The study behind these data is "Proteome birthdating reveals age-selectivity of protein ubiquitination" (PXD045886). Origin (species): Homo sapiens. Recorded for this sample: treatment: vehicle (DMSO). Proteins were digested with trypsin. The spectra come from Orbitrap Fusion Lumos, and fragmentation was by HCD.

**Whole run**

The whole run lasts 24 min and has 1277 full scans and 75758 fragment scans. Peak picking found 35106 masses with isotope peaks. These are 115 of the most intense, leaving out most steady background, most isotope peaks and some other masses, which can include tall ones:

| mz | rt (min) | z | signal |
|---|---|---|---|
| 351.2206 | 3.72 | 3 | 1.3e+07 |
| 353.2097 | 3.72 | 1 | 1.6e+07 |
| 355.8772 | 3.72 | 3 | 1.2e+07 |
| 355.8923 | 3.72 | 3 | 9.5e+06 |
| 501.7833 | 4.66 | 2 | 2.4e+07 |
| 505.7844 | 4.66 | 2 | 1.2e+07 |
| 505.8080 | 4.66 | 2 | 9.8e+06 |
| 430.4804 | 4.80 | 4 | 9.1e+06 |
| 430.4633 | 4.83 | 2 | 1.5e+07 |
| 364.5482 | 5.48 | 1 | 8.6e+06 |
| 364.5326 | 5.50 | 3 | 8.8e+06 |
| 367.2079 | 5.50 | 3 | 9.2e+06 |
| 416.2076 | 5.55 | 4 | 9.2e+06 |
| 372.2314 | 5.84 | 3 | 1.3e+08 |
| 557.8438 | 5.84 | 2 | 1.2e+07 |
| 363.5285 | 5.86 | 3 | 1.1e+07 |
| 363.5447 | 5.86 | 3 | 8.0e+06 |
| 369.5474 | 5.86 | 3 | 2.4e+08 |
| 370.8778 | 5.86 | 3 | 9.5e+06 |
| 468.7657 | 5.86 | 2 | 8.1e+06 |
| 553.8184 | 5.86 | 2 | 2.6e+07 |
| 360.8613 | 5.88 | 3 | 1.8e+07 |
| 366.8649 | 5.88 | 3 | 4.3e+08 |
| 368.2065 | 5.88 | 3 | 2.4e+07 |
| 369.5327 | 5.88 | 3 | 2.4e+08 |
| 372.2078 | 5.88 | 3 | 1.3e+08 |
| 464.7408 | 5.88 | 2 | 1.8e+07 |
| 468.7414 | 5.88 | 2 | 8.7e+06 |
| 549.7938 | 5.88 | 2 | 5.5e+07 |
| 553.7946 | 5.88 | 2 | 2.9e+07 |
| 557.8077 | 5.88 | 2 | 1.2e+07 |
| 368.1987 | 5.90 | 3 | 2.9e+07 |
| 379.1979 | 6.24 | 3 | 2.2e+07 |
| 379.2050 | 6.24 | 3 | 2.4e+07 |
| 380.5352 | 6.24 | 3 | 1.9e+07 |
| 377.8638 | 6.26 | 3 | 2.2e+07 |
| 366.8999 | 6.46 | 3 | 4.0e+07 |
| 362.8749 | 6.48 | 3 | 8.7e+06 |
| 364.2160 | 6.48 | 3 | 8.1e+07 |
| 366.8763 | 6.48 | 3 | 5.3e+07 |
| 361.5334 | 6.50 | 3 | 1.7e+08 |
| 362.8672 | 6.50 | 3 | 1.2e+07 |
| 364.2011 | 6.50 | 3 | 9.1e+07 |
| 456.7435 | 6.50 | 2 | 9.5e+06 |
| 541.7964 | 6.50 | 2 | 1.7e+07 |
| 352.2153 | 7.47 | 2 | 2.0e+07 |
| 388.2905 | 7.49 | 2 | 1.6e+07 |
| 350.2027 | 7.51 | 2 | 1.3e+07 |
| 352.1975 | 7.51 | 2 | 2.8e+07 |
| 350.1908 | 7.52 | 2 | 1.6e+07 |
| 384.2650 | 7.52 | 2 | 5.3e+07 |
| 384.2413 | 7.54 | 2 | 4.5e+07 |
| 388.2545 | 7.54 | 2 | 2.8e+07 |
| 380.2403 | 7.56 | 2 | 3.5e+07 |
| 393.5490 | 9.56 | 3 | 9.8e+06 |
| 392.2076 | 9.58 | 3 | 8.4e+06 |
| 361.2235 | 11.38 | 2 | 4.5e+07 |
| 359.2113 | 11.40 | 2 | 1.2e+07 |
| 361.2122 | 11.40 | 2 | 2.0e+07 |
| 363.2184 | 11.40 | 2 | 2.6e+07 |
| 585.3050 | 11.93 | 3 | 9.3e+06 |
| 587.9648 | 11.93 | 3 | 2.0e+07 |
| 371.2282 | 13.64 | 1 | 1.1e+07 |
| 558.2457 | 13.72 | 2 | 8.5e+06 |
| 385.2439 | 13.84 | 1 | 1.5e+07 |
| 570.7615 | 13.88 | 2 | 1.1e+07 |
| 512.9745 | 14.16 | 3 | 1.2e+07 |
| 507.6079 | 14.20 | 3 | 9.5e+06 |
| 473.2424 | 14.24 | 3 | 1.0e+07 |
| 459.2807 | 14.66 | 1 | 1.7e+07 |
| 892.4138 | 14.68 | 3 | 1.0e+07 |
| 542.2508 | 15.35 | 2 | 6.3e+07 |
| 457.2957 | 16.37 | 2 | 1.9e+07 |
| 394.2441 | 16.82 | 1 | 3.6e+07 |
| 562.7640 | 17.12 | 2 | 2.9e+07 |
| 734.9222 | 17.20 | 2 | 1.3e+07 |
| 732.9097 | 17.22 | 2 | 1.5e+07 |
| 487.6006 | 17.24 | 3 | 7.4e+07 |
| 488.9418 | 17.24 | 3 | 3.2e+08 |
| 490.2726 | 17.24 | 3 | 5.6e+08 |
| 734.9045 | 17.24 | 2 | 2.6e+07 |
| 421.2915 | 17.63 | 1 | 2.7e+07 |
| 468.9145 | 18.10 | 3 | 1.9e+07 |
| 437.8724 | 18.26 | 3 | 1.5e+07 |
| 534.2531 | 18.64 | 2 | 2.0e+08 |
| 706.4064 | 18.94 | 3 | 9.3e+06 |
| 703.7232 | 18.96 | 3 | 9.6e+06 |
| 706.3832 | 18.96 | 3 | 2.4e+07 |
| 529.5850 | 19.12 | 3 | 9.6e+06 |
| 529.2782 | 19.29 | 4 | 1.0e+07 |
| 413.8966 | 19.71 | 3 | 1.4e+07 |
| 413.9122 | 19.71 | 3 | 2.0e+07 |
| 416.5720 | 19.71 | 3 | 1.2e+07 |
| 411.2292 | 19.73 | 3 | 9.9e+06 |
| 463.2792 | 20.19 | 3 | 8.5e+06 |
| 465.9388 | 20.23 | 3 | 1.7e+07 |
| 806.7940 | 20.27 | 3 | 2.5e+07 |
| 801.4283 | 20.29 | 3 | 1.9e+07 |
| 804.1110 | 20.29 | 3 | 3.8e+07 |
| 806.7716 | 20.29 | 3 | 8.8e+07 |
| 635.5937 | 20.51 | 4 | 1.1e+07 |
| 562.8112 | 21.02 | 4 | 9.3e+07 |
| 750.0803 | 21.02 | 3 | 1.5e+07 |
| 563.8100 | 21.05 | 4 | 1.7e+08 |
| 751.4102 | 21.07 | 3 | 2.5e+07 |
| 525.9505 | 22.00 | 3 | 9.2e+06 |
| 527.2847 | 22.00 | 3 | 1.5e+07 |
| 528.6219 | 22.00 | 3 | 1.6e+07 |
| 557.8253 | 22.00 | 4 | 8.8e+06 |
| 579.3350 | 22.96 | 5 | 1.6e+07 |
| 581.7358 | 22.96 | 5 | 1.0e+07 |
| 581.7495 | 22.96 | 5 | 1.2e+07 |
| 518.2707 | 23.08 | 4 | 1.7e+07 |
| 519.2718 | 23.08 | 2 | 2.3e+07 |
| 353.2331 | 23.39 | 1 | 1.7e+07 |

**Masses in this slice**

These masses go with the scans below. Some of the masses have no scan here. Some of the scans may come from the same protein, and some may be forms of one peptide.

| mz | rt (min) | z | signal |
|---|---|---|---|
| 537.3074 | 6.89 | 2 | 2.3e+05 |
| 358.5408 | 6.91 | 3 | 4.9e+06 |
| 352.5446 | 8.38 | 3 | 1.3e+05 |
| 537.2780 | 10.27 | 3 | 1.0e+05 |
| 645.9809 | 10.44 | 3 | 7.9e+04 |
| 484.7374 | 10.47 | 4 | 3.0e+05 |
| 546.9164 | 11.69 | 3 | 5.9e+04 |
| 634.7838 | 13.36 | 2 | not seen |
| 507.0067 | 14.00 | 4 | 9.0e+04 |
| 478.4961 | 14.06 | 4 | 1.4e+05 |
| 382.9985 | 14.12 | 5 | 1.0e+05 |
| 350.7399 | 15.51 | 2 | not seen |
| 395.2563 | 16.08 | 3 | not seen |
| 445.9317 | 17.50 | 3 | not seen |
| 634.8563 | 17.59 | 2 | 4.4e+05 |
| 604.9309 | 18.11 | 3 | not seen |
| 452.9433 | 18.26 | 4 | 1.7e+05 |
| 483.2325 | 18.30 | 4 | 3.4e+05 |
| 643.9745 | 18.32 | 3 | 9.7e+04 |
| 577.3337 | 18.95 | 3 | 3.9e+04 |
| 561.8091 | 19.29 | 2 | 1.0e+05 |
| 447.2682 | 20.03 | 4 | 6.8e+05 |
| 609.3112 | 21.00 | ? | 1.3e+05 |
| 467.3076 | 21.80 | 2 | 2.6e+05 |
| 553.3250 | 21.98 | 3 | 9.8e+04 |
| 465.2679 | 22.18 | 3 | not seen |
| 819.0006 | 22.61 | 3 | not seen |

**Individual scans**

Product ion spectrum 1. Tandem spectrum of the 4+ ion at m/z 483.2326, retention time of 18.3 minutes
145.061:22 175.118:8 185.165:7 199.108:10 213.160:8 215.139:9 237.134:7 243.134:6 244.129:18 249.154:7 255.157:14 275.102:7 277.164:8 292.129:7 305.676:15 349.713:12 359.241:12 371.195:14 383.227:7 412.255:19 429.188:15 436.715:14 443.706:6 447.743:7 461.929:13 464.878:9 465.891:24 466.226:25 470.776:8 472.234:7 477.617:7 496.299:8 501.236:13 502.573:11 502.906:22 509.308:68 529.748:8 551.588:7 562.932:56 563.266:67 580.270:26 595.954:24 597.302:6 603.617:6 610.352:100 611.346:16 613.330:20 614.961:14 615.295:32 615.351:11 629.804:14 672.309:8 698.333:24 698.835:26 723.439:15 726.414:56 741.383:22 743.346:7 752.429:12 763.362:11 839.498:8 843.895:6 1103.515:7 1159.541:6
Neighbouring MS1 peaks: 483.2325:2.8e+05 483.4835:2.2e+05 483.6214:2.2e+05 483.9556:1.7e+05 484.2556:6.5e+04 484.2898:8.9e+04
Ions assigned:
  175.12 y1
  359.24 y3
  496.30 y4
  277.16 y5++
  305.68 y6++
  741.38 y7
  371.20 y7++
  501.24 y9++
  1159.54 y11
  580.27 y11++
  629.80 y12++
  698.33 y13++
  465.89 y13+++
  843.90 y15++
  562.93 y15+++
  595.95 y16+++
  614.96 y17+++
  145.06 b2
  244.13 b3
  672.31 b6
  436.72 b8++
  529.75 b10++
  237.13 internal-HV
  292.13 internal-YQ
  429.19 internal-YQH
  466.23 y13+++ M+1
  563.27 y15+++ M+1
  698.84 y13++ M+1
Proposed peptide: SGVYQHVTGEMMGGHAIR - 99%

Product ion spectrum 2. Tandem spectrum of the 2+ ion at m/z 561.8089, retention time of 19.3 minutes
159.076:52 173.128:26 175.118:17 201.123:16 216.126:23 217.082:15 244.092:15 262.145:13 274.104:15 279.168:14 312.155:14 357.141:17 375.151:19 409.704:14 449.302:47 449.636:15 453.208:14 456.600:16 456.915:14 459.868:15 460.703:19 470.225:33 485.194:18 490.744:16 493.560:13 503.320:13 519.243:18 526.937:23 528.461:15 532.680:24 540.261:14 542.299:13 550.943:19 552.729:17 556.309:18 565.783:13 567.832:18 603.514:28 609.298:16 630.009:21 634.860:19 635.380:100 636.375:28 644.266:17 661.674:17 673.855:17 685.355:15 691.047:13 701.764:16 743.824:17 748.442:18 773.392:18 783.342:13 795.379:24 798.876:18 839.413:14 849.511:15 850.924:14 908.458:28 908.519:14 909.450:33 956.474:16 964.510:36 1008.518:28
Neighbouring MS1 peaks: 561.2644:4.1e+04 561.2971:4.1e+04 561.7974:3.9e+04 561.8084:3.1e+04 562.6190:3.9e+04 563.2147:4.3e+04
Ions assigned:
  449.30 y4
  635.38 y5
  849.51 y7
  159.08 b2
  274.10 b3
  375.15 b4
  357.14 b4-H2O
  470.23 b5-H2O
Proposed peptide: SADTLWGIQK[Label:2H(4)] - 99%

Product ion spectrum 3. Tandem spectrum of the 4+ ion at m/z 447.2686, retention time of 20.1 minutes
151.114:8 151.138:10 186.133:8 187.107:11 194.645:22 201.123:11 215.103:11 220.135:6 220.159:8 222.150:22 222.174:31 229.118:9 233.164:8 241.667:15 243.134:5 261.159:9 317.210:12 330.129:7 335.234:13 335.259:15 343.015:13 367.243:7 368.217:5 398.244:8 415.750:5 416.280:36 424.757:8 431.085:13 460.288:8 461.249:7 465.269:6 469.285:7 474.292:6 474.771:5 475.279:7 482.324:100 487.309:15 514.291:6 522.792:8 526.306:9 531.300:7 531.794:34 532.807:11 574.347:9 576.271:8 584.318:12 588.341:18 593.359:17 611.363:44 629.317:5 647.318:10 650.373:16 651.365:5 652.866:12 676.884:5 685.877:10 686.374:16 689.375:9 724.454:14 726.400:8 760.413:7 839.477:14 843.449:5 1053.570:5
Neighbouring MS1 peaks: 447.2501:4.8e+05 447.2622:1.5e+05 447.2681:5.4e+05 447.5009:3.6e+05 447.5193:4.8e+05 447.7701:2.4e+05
Ions assigned: no ion series assigned
Proposed peptide: no peptide assigned

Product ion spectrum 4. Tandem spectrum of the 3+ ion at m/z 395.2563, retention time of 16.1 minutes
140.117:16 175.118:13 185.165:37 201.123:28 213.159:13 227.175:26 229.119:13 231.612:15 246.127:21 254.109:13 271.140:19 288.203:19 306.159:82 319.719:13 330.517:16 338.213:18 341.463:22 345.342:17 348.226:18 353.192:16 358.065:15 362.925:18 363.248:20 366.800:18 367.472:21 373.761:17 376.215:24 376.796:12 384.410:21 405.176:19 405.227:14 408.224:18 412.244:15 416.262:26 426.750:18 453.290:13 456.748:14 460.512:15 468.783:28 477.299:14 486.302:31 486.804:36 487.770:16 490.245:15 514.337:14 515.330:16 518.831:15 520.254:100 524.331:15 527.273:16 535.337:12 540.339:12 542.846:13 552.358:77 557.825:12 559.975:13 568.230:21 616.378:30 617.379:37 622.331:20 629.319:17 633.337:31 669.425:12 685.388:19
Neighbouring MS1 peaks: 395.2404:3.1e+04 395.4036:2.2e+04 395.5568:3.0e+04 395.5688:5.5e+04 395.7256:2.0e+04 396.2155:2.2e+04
Ions assigned:
  175.12 y1
  288.20 y2
  416.26 y3
  515.33 y4
  616.38 y5
  486.30 y7++
  542.85 y8++
  213.16 b2
  669.43 b5
  477.30 y7-H2O++
  185.17 a2
  486.80 y7++ M+1
Proposed peptide: VILK[GG]TVQLR - 99%

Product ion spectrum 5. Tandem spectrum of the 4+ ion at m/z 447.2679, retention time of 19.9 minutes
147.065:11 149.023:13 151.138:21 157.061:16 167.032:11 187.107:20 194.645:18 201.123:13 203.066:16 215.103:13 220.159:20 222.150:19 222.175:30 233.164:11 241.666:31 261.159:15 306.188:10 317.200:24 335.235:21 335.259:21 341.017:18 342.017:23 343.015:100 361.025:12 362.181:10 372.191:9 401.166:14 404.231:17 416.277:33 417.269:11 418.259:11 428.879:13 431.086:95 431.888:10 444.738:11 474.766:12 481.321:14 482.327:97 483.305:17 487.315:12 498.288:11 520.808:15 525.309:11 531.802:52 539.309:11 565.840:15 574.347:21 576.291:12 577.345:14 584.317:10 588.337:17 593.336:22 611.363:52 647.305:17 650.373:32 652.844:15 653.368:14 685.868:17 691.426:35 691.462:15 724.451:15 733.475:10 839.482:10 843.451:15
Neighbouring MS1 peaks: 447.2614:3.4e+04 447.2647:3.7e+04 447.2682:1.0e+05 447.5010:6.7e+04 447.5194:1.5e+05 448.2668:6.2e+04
Ions assigned: no ion series assigned
Proposed peptide: none found

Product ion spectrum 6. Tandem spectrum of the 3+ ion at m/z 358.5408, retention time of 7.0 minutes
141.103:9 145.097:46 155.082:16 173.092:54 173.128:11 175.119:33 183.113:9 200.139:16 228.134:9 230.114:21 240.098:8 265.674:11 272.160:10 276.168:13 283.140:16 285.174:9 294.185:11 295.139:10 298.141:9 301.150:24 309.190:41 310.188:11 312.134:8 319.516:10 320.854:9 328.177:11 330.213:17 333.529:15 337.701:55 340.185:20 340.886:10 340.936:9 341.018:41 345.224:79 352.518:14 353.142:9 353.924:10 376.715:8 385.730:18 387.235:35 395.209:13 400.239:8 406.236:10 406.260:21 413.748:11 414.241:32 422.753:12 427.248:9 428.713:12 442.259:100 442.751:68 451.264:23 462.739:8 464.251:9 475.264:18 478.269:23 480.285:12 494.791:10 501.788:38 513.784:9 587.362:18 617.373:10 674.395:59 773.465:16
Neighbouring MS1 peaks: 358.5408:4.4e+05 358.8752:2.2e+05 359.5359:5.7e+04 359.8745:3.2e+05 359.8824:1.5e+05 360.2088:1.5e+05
Ions assigned:
  175.12 y1
  345.22 y3
  587.36 y4
  294.19 y4++
  674.40 y5
  337.70 y5++
  773.47 y6
  387.24 y6++
  451.26 y7++
  501.79 y8++
  173.09 b2
  301.15 b3
  442.26 y7-H2O++
  442.75 y7-NH3++
  155.08 b2-H2O
  283.14 b3-H2O
  145.10 a2
  200.14 internal-QV-CO
  228.13 internal-QV
  230.11 internal-TQ
Proposed peptide: ATQVSK[GG]GIR - 99%

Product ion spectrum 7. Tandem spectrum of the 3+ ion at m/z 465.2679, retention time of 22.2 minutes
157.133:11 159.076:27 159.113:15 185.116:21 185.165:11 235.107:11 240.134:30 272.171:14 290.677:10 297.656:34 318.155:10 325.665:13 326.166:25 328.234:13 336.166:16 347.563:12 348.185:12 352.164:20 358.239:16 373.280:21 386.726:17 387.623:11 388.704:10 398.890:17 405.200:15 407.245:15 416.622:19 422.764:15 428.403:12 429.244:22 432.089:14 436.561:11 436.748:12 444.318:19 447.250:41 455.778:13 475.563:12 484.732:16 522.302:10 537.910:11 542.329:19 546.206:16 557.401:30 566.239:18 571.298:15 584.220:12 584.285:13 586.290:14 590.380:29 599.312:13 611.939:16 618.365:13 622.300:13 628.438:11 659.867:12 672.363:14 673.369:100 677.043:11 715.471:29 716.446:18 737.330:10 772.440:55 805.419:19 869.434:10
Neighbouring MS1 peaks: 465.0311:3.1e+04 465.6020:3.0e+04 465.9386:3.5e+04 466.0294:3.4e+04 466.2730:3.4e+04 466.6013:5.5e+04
Ions assigned:
  373.28 y3
  444.32 y4
  557.40 y5
  628.44 y6
  715.47 y7
  358.24 y7++
  566.24 b3
Proposed peptide: YC[Carbamidomethyl]K[GG]ISALALLK - 90%

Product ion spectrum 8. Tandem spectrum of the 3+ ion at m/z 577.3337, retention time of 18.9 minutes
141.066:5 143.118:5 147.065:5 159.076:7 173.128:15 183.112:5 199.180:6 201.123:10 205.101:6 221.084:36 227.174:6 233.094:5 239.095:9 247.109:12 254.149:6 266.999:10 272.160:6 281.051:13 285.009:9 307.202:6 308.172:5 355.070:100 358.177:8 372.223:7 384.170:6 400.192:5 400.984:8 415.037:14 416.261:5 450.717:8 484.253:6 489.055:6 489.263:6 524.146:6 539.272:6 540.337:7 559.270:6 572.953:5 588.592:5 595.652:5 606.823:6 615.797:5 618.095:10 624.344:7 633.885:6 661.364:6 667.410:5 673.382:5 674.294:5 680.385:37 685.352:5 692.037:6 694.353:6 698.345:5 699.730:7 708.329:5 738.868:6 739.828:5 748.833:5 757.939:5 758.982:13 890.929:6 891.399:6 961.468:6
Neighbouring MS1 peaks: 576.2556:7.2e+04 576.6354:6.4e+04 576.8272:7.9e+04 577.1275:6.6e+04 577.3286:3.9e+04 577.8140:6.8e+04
Ions assigned:
  680.39 y11++
  201.12 b2
  272.16 b3
  183.11 b2-H2O
  254.15 b3-H2O
  173.13 a2
Proposed peptide: VTAVPTLLKYGTPQK[GG] - 55%

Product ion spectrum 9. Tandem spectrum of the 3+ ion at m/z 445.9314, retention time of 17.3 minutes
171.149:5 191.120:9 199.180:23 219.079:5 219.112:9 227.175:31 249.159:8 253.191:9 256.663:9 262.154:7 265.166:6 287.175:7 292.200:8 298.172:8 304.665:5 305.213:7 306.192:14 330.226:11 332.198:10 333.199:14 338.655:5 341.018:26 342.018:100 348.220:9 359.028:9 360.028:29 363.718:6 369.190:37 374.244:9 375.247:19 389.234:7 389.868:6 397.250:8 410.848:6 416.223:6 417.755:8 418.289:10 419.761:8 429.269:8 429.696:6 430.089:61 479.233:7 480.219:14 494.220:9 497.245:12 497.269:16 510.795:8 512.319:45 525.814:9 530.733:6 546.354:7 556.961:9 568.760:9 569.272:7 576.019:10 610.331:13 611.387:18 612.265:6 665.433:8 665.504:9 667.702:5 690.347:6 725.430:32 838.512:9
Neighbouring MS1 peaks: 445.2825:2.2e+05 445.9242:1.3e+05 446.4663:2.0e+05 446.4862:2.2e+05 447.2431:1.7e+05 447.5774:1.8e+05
Ions assigned: no ion series assigned
Proposed peptide: unidentified

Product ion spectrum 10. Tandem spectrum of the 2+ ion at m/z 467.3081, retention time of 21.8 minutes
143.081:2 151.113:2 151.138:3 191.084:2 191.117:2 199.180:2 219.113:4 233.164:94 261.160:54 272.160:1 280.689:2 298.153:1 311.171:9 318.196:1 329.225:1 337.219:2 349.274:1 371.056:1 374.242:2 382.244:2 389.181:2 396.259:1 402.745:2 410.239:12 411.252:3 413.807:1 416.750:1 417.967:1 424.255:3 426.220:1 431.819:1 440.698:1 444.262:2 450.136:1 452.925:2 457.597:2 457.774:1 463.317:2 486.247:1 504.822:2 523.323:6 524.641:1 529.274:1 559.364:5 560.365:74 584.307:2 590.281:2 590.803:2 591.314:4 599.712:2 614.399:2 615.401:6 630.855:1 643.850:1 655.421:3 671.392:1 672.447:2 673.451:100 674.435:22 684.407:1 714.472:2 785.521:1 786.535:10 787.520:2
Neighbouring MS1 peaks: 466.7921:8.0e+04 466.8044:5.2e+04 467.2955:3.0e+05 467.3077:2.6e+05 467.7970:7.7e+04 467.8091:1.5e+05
Ions assigned:
  151.14 y1
  349.27 y3
  463.32 y4
  560.37 y5
  280.69 y5++
  673.45 y6
  786.54 y7
  261.16 b2
  374.24 b3
  684.41 b6
  233.16 a2
  311.17 internal-PNV
  410.24 internal-PNVV
  424.26 internal-IPNV
Proposed peptide: FIIPNVVK[Label:2H(4)] - 99%

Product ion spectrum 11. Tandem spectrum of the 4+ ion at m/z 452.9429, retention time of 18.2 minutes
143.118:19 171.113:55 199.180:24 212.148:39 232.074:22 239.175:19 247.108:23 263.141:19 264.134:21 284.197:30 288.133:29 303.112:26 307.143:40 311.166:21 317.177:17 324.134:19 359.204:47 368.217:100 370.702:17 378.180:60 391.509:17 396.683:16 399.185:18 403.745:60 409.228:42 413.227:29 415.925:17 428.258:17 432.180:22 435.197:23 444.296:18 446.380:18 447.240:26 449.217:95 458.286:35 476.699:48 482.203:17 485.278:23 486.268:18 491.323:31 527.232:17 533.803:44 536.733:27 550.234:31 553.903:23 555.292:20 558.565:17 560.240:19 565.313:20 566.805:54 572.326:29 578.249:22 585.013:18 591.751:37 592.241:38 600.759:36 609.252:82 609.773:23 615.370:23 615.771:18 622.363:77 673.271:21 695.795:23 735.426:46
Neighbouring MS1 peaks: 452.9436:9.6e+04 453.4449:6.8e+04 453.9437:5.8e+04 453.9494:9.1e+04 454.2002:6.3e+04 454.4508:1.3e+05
Ions assigned:
  307.14 y2
  378.18 y3
  449.22 y4
  609.25 y5
  695.80 y11++
  396.68 b6++
  476.70 b7++
  550.23 b8++
  600.76 b9++
  591.75 b9-H2O++
  303.11 internal-C[Carbamidomethyl]AA
Proposed peptide: MTWHVHC[Carbamidomethyl]FTC[Carbamidomethyl]AAC[Carbamidomethyl]K - 99%

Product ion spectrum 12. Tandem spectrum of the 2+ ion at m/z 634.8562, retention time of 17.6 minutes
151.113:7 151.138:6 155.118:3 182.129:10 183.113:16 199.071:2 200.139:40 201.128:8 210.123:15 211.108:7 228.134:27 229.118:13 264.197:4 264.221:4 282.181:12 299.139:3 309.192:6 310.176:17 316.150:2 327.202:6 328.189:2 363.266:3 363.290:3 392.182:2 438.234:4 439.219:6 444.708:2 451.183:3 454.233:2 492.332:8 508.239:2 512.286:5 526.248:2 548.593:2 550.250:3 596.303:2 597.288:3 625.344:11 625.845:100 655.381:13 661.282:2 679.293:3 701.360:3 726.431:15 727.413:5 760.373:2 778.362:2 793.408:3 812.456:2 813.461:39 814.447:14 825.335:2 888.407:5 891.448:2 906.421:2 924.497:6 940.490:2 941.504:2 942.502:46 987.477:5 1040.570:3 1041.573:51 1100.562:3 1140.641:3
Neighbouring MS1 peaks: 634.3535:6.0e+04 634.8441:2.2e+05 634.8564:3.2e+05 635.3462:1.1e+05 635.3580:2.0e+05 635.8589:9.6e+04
Ions assigned:
  151.14 y1
  264.22 y2
  363.29 y3
  492.33 y4
  726.43 y6
  813.46 y7
  942.50 y8
  1041.57 y9
  1140.64 y10
  228.13 b2
  327.20 b3
  906.42 b8
  924.50 y8-H2O
  512.29 y9-H2O++
  210.12 b2-H2O
  211.11 b2-NH3
  309.19 b3-H2O
  310.18 b3-NH3
  438.23 b4-H2O
  439.22 b4-NH3
  526.25 b5-NH3
  596.30 b6-H2O
  597.29 b6-NH3
  888.41 b8-H2O
  987.48 b9-H2O
  1100.56 b10-H2O
  200.14 a2
  625.85 precursor-H2O++
  229.12 internal-VE
  316.15 internal-VES
  328.19 internal-VVE
  392.18 internal-YEV
  451.18 internal-ESAY
Proposed peptide: QVVESAYEVIK[Label:2H(4)] - 99%

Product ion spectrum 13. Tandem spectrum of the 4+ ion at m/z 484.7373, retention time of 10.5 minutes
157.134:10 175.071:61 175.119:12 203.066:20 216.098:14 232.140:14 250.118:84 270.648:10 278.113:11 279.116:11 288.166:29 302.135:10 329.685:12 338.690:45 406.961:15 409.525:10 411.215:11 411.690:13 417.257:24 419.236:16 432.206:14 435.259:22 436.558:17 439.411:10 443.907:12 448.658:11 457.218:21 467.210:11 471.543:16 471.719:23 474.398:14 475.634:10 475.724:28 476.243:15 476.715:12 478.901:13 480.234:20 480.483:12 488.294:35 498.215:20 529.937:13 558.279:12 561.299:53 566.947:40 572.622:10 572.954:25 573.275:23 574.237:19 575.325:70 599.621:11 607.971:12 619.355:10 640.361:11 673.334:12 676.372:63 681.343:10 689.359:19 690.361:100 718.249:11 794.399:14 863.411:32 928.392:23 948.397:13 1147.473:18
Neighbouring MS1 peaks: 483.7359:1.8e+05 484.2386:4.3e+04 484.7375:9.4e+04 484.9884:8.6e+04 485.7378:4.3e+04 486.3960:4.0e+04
Ions assigned:
  175.12 y1
  417.26 y2
  488.29 y3
  575.33 y4
  288.17 y4++
  676.37 y5
  338.69 y5++
  203.07 b2
  718.25 b6
  1147.47 b10
  574.24 b10++
  329.69 y5-H2O++
  794.40 y13-H2O++
  175.07 a2
  480.23 precursor-H2O++++
  480.48 precursor-NH3++++
  302.14 internal-TEA
Proposed peptide: DSQEEEKTEALTSAK[GG]R - 99%

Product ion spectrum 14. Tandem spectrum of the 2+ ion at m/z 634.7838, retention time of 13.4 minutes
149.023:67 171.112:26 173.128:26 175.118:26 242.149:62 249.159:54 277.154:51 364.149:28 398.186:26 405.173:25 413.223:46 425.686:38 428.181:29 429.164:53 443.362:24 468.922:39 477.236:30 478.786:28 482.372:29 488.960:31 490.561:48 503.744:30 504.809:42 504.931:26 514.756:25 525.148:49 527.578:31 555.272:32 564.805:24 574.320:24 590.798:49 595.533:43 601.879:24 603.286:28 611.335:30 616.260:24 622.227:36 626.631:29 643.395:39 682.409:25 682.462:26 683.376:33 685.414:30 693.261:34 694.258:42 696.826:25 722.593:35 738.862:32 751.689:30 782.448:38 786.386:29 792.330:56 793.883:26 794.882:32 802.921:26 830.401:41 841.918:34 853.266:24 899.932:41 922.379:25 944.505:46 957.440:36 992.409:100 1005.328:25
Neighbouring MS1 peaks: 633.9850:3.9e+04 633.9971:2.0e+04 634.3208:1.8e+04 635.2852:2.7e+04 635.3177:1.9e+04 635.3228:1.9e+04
Ions assigned:
  175.12 y1
  405.17 y3
  622.23 y5
  693.26 y6
  792.33 y7
  992.41 y9
  277.15 b2
  477.24 b4
  249.16 a2
Proposed peptide: YLAEVAC[Carbamidomethyl]GDDR - 99%

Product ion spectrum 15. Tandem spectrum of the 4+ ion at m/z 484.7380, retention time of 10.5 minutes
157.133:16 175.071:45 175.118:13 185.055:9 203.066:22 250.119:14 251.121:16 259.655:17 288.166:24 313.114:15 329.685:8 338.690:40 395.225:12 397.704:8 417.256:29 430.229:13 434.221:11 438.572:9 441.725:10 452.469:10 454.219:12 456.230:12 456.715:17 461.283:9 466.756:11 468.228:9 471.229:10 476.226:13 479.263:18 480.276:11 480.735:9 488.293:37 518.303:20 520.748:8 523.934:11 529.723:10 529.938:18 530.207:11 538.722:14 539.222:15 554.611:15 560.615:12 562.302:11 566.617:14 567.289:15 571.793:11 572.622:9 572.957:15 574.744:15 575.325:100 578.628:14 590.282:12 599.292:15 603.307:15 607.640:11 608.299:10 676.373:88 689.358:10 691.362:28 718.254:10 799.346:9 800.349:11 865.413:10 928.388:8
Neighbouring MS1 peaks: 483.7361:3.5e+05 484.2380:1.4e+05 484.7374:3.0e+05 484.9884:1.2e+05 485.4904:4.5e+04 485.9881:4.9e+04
Same precursor as scan 13 and at about the same time. Shared peaks include that scan's b6, y1, y2, y3, y4, y4++, y5 and y5++.
Ions assigned:
  175.12 y1
  417.26 y2
  488.29 y3
  575.33 y4
  288.17 y4++
  676.37 y5
  338.69 y5++
  578.63 y14+++
  434.22 y14++++
  607.64 y15+++
  203.07 b2
  718.25 b6
  538.72 b9++
  329.69 y5-H2O++
  185.06 b2-H2O
  313.11 b3-H2O
  529.72 b9-H2O++
  530.21 b9-NH3++
  175.07 a2
  430.23 internal-KTEA
  539.22 b9++ M+1
Proposed peptide: DSQEEEKTEALTSAK[GG]R - 99%

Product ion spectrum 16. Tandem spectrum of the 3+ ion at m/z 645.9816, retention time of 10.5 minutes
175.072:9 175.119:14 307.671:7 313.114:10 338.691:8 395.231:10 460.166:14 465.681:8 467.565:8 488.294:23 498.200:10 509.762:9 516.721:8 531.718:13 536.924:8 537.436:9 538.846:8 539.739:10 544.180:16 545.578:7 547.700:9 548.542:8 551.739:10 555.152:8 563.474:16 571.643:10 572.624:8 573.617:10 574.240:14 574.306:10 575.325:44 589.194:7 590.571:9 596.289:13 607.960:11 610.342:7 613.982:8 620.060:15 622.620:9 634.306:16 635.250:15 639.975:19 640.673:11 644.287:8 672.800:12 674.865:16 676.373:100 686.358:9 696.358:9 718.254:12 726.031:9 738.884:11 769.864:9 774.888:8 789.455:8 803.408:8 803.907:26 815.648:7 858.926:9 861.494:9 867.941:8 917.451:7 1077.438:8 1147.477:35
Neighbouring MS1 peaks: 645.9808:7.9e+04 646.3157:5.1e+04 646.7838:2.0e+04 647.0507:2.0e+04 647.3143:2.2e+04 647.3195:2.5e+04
Same neutral mass as scan 15, in a different charge state and at about the same time. Shared peaks include that scan's b6, y1, y3, y4, y5 and y5++.
Ions assigned:
  175.12 y1
  488.29 y3
  575.33 y4
  676.37 y5
  338.69 y5++
  789.46 y6
  395.23 y6++
  738.88 y12++
  803.41 y13++
  460.17 b4
  718.25 b6
  1147.48 b10
  574.24 b10++
  858.93 y14-NH3++
  313.11 b3-H2O
  175.07 a2
  639.98 precursor-H2O+++
Proposed peptide: DSQEEEKTEALTSAK[GG]R - 99%

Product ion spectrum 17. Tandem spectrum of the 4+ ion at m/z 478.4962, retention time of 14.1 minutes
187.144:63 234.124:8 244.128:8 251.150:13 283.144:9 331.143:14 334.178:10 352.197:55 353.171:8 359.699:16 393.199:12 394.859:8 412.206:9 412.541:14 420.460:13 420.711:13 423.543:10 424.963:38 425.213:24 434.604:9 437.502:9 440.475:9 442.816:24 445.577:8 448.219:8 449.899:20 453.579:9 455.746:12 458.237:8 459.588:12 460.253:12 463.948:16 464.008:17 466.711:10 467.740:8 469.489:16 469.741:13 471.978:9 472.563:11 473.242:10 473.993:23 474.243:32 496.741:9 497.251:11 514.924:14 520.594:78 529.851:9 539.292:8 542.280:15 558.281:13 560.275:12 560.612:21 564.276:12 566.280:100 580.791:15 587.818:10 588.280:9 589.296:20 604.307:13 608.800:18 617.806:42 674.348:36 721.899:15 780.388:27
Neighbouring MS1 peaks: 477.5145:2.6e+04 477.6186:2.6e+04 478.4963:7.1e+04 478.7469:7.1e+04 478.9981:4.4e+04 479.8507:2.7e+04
Ions assigned:
  359.70 y5++
  589.30 y9++
  393.20 y9+++
  617.81 y10++
  412.21 y10+++
  674.35 y11++
  449.90 y11+++
  780.39 y13++
  520.59 y13+++
  566.28 y14+++
  424.96 y14++++
  352.20 b3
  564.28 b5
  608.80 y10-H2O++
  187.14 a2
  473.99 precursor-H2O++++
  474.24 precursor-NH3++++
  244.13 internal-DK
  251.15 internal-LH
  425.21 y14++++ M+1
Proposed peptide: TLHPDLGTDKDKEQWK - 90%

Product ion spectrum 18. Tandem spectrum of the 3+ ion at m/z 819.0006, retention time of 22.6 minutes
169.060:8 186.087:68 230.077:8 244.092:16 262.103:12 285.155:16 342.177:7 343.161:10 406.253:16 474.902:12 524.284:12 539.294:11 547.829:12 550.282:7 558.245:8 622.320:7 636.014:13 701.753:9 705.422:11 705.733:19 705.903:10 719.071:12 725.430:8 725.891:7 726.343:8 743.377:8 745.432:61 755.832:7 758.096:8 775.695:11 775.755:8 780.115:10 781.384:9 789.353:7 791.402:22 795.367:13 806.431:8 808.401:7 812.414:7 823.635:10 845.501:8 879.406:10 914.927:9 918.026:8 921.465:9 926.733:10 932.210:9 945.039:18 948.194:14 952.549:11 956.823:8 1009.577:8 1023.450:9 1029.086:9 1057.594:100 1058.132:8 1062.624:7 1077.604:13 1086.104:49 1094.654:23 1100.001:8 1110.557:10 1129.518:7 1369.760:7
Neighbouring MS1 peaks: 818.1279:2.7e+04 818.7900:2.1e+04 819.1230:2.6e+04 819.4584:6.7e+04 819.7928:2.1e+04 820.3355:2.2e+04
Ions assigned:
  262.10 y2
  230.08 b2
  343.16 b3
  743.38 b6
  244.09 y2-H2O
  726.34 b6-NH3
Proposed peptide: DNLTLWTSDSAGEEC[Carbamidomethyl]DAAEGAEN - 60%

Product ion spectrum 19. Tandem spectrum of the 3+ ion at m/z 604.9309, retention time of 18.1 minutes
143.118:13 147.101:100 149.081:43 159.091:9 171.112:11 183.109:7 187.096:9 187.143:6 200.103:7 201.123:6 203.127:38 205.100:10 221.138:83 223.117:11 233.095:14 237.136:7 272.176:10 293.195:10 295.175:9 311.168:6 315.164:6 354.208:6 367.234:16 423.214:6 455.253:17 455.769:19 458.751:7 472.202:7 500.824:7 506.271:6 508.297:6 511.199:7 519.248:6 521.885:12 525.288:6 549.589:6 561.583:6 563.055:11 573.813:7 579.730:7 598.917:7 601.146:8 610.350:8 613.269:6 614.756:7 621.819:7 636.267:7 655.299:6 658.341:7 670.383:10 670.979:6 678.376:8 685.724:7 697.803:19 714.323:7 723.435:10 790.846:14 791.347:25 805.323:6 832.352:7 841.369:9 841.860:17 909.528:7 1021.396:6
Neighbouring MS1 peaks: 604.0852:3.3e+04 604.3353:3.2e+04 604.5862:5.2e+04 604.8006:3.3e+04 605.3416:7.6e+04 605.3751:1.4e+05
Against scan 11, this peptide measures about 4.03 Da heavier. Shifted by that mass, divided by the ion's charge: scan 11's y2 to 311.17, y5 to 613.27, y11++ to 697.80.
Ions assigned:
  311.17 y2
  613.27 y5
  714.32 y6
  697.80 y11++
  790.85 y12++
  841.37 y13++
  233.10 b2
  655.30 b5
  205.10 a2
  159.09 W immonium
  791.35 y12++ M+1
Proposed peptide: MTWHVHC[Carbamidomethyl]FTC[Carbamidomethyl]AAC[Carbamidomethyl]K[Label:2H(4)] - 80%

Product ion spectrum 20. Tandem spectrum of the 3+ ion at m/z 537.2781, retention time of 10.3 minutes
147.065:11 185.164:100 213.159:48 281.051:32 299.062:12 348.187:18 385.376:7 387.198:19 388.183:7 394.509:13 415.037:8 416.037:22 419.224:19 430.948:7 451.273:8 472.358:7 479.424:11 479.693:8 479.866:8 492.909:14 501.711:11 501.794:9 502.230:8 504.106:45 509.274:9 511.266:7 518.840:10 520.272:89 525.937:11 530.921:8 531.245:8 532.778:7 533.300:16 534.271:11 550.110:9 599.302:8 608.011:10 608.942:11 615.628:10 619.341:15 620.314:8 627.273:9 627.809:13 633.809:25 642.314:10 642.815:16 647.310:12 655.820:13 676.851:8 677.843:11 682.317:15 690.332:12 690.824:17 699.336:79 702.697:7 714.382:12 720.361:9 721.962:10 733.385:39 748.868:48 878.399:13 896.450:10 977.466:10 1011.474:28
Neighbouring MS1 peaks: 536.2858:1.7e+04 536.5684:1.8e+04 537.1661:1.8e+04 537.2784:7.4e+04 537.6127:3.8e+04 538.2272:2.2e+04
Ions assigned:
  348.19 y3
  419.22 y4
  520.27 y5
  619.34 y6
  733.39 y7
  896.45 y8
  1011.47 y9
  655.82 y11++
  699.34 y12++
  748.87 y13++
  213.16 b2
  714.38 b6
  647.31 y11-NH3++
  690.33 y12-H2O++
  690.82 y12-NH3++
  185.16 a2
  387.20 internal-SGK[GG]
Proposed peptide: IVSGK[GG]DYNVTANSK - 99%

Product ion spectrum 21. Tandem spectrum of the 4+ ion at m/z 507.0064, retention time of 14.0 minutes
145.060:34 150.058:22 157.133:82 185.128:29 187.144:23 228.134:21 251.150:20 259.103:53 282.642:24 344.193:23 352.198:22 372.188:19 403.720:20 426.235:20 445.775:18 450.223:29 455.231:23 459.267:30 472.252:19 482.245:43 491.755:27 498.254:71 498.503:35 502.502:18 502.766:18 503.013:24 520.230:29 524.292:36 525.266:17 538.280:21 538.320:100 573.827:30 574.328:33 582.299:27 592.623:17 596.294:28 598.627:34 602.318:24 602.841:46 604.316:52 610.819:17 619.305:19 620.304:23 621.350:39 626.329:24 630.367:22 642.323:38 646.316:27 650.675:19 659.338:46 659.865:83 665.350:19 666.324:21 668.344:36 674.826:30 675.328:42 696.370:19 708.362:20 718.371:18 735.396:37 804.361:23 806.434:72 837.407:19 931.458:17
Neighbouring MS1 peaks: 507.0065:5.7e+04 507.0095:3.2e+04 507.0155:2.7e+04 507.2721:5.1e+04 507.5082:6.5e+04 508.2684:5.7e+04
Ions assigned:
  538.28 y7++
  646.32 y9++
  674.83 y10++
  450.22 y10+++
  837.41 y13++
  352.20 b3
  282.64 b5++
  187.14 a2
  502.50 precursor-H2O++++
  675.33 y10++ M+1
Proposed peptide: TLHPDLGTDKDKEQWK[GG] - 30%; alternatively TLHPDLGTDKDK[GG]EQWK - 30%; alternatively TLHPDLGTDK[GG]DKEQWK - 25%
Same sequence; the site is what is uncertain.

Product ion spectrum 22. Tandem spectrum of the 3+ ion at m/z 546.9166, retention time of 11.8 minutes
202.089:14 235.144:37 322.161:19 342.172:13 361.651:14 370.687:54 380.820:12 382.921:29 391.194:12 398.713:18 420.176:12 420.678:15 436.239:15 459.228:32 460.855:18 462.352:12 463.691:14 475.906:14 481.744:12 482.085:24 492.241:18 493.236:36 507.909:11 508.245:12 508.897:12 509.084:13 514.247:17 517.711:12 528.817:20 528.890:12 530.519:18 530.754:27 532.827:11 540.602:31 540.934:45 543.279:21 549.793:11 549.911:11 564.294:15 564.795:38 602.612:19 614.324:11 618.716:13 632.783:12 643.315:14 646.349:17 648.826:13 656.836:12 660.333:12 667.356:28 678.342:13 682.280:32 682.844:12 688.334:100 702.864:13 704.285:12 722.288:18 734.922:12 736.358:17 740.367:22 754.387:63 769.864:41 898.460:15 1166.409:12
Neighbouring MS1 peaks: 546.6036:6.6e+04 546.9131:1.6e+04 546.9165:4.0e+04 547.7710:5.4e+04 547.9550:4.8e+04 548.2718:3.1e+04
Ions assigned: no ion series assigned
Proposed peptide: unassigned

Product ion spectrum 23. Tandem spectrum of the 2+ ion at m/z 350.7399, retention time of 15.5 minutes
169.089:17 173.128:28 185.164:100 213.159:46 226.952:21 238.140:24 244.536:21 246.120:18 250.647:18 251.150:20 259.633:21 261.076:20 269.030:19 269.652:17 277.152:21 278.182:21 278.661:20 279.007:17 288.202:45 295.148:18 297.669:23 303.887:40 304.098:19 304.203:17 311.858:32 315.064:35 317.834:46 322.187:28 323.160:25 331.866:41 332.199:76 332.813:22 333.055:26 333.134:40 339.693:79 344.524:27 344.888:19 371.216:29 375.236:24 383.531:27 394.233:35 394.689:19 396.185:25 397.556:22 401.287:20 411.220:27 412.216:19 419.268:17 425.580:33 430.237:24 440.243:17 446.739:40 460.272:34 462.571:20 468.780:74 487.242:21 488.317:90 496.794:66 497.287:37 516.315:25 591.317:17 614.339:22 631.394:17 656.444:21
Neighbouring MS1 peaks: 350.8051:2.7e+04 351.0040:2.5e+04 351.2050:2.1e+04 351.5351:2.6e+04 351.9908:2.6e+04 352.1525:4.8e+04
Ions assigned:
  488.32 y5
  213.16 b2
  185.16 a2
Proposed peptide: LVVKGGK - 50%

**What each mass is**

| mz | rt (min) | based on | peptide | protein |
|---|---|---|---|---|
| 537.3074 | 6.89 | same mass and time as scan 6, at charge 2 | ATQVSK[GG]GIR | GSN |
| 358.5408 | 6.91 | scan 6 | ATQVSK[GG]GIR | GSN |
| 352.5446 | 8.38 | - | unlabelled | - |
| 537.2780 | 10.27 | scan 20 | IVSGK[GG]DYNVTANSK | LDHA |
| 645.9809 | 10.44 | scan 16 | DSQEEEKTEALTSAK[GG]R | GSN |
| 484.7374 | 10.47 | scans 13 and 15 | DSQEEEKTEALTSAK[GG]R | GSN |
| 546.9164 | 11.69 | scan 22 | unlabelled | - |
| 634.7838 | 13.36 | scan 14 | YLAEVAC[Carbamidomethyl]GDDR | YWHAQ |
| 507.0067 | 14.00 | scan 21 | TLHPDLGTDKDKEQWK[GG] (site uncertain) | LDHA |
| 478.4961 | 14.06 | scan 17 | TLHPDLGTDKDKEQWK | LDHA |
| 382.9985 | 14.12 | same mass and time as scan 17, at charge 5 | TLHPDLGTDKDKEQWK | LDHA |
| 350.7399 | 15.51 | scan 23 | LVVKGGK (uncertain) | RPL22, if the peptide is right |
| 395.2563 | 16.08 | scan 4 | VILK[GG]TVQLR | GSN |
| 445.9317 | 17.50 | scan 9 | unlabelled | - |
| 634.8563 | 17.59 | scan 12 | QVVESAYEVIK[Label:2H(4)] | LDHA |
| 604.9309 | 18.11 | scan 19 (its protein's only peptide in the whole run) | MTWHVHC[Carbamidomethyl]FTC[Carbamidomethyl]AAC[Carbamidomethyl]K[Label:2H(4)] (uncertain) | PDLIM7, if the peptide is right (rests on one peptide) |
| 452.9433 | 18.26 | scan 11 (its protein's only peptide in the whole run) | MTWHVHC[Carbamidomethyl]FTC[Carbamidomethyl]AAC[Carbamidomethyl]K | PDLIM7 (rests on one peptide) |
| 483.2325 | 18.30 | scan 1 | SGVYQHVTGEMMGGHAIR | CTSB |
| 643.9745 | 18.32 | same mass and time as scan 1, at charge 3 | SGVYQHVTGEMMGGHAIR | CTSB |
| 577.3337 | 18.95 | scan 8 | VTAVPTLLKYGTPQK[GG] (uncertain) | TXNDC17, if the peptide is right |
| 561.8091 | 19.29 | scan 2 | SADTLWGIQK[Label:2H(4)] | LDHA |
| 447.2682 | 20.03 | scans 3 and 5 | unlabelled | - |
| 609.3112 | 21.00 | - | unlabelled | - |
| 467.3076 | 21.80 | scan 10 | FIIPNVVK[Label:2H(4)] | LDHA |
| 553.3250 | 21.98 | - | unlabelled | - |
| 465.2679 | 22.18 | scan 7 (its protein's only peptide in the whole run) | YC[Carbamidomethyl]K[GG]ISALALLK | COPS5 (rests on one peptide) |
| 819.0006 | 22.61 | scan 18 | DNLTLWTSDSAGEEC[Carbamidomethyl]DAAEGAEN (uncertain) | YWHAQ, if the peptide is right |

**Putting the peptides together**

- Scans 2, 10, 12, 17, 20 and 21: 5 peptides of L-lactate dehydrogenase A chain (LDHA, P00338). These scans cover residues 77-90, 119-126, 213-228, 233-243 and 319-328 of its 332 residues.
- Scans 4, 6, 13, 15 and 16: 3 peptides of Gelsolin (GSN, P06396). These scans cover residues 96-104, 240-248 and 714-729 of its 782 residues.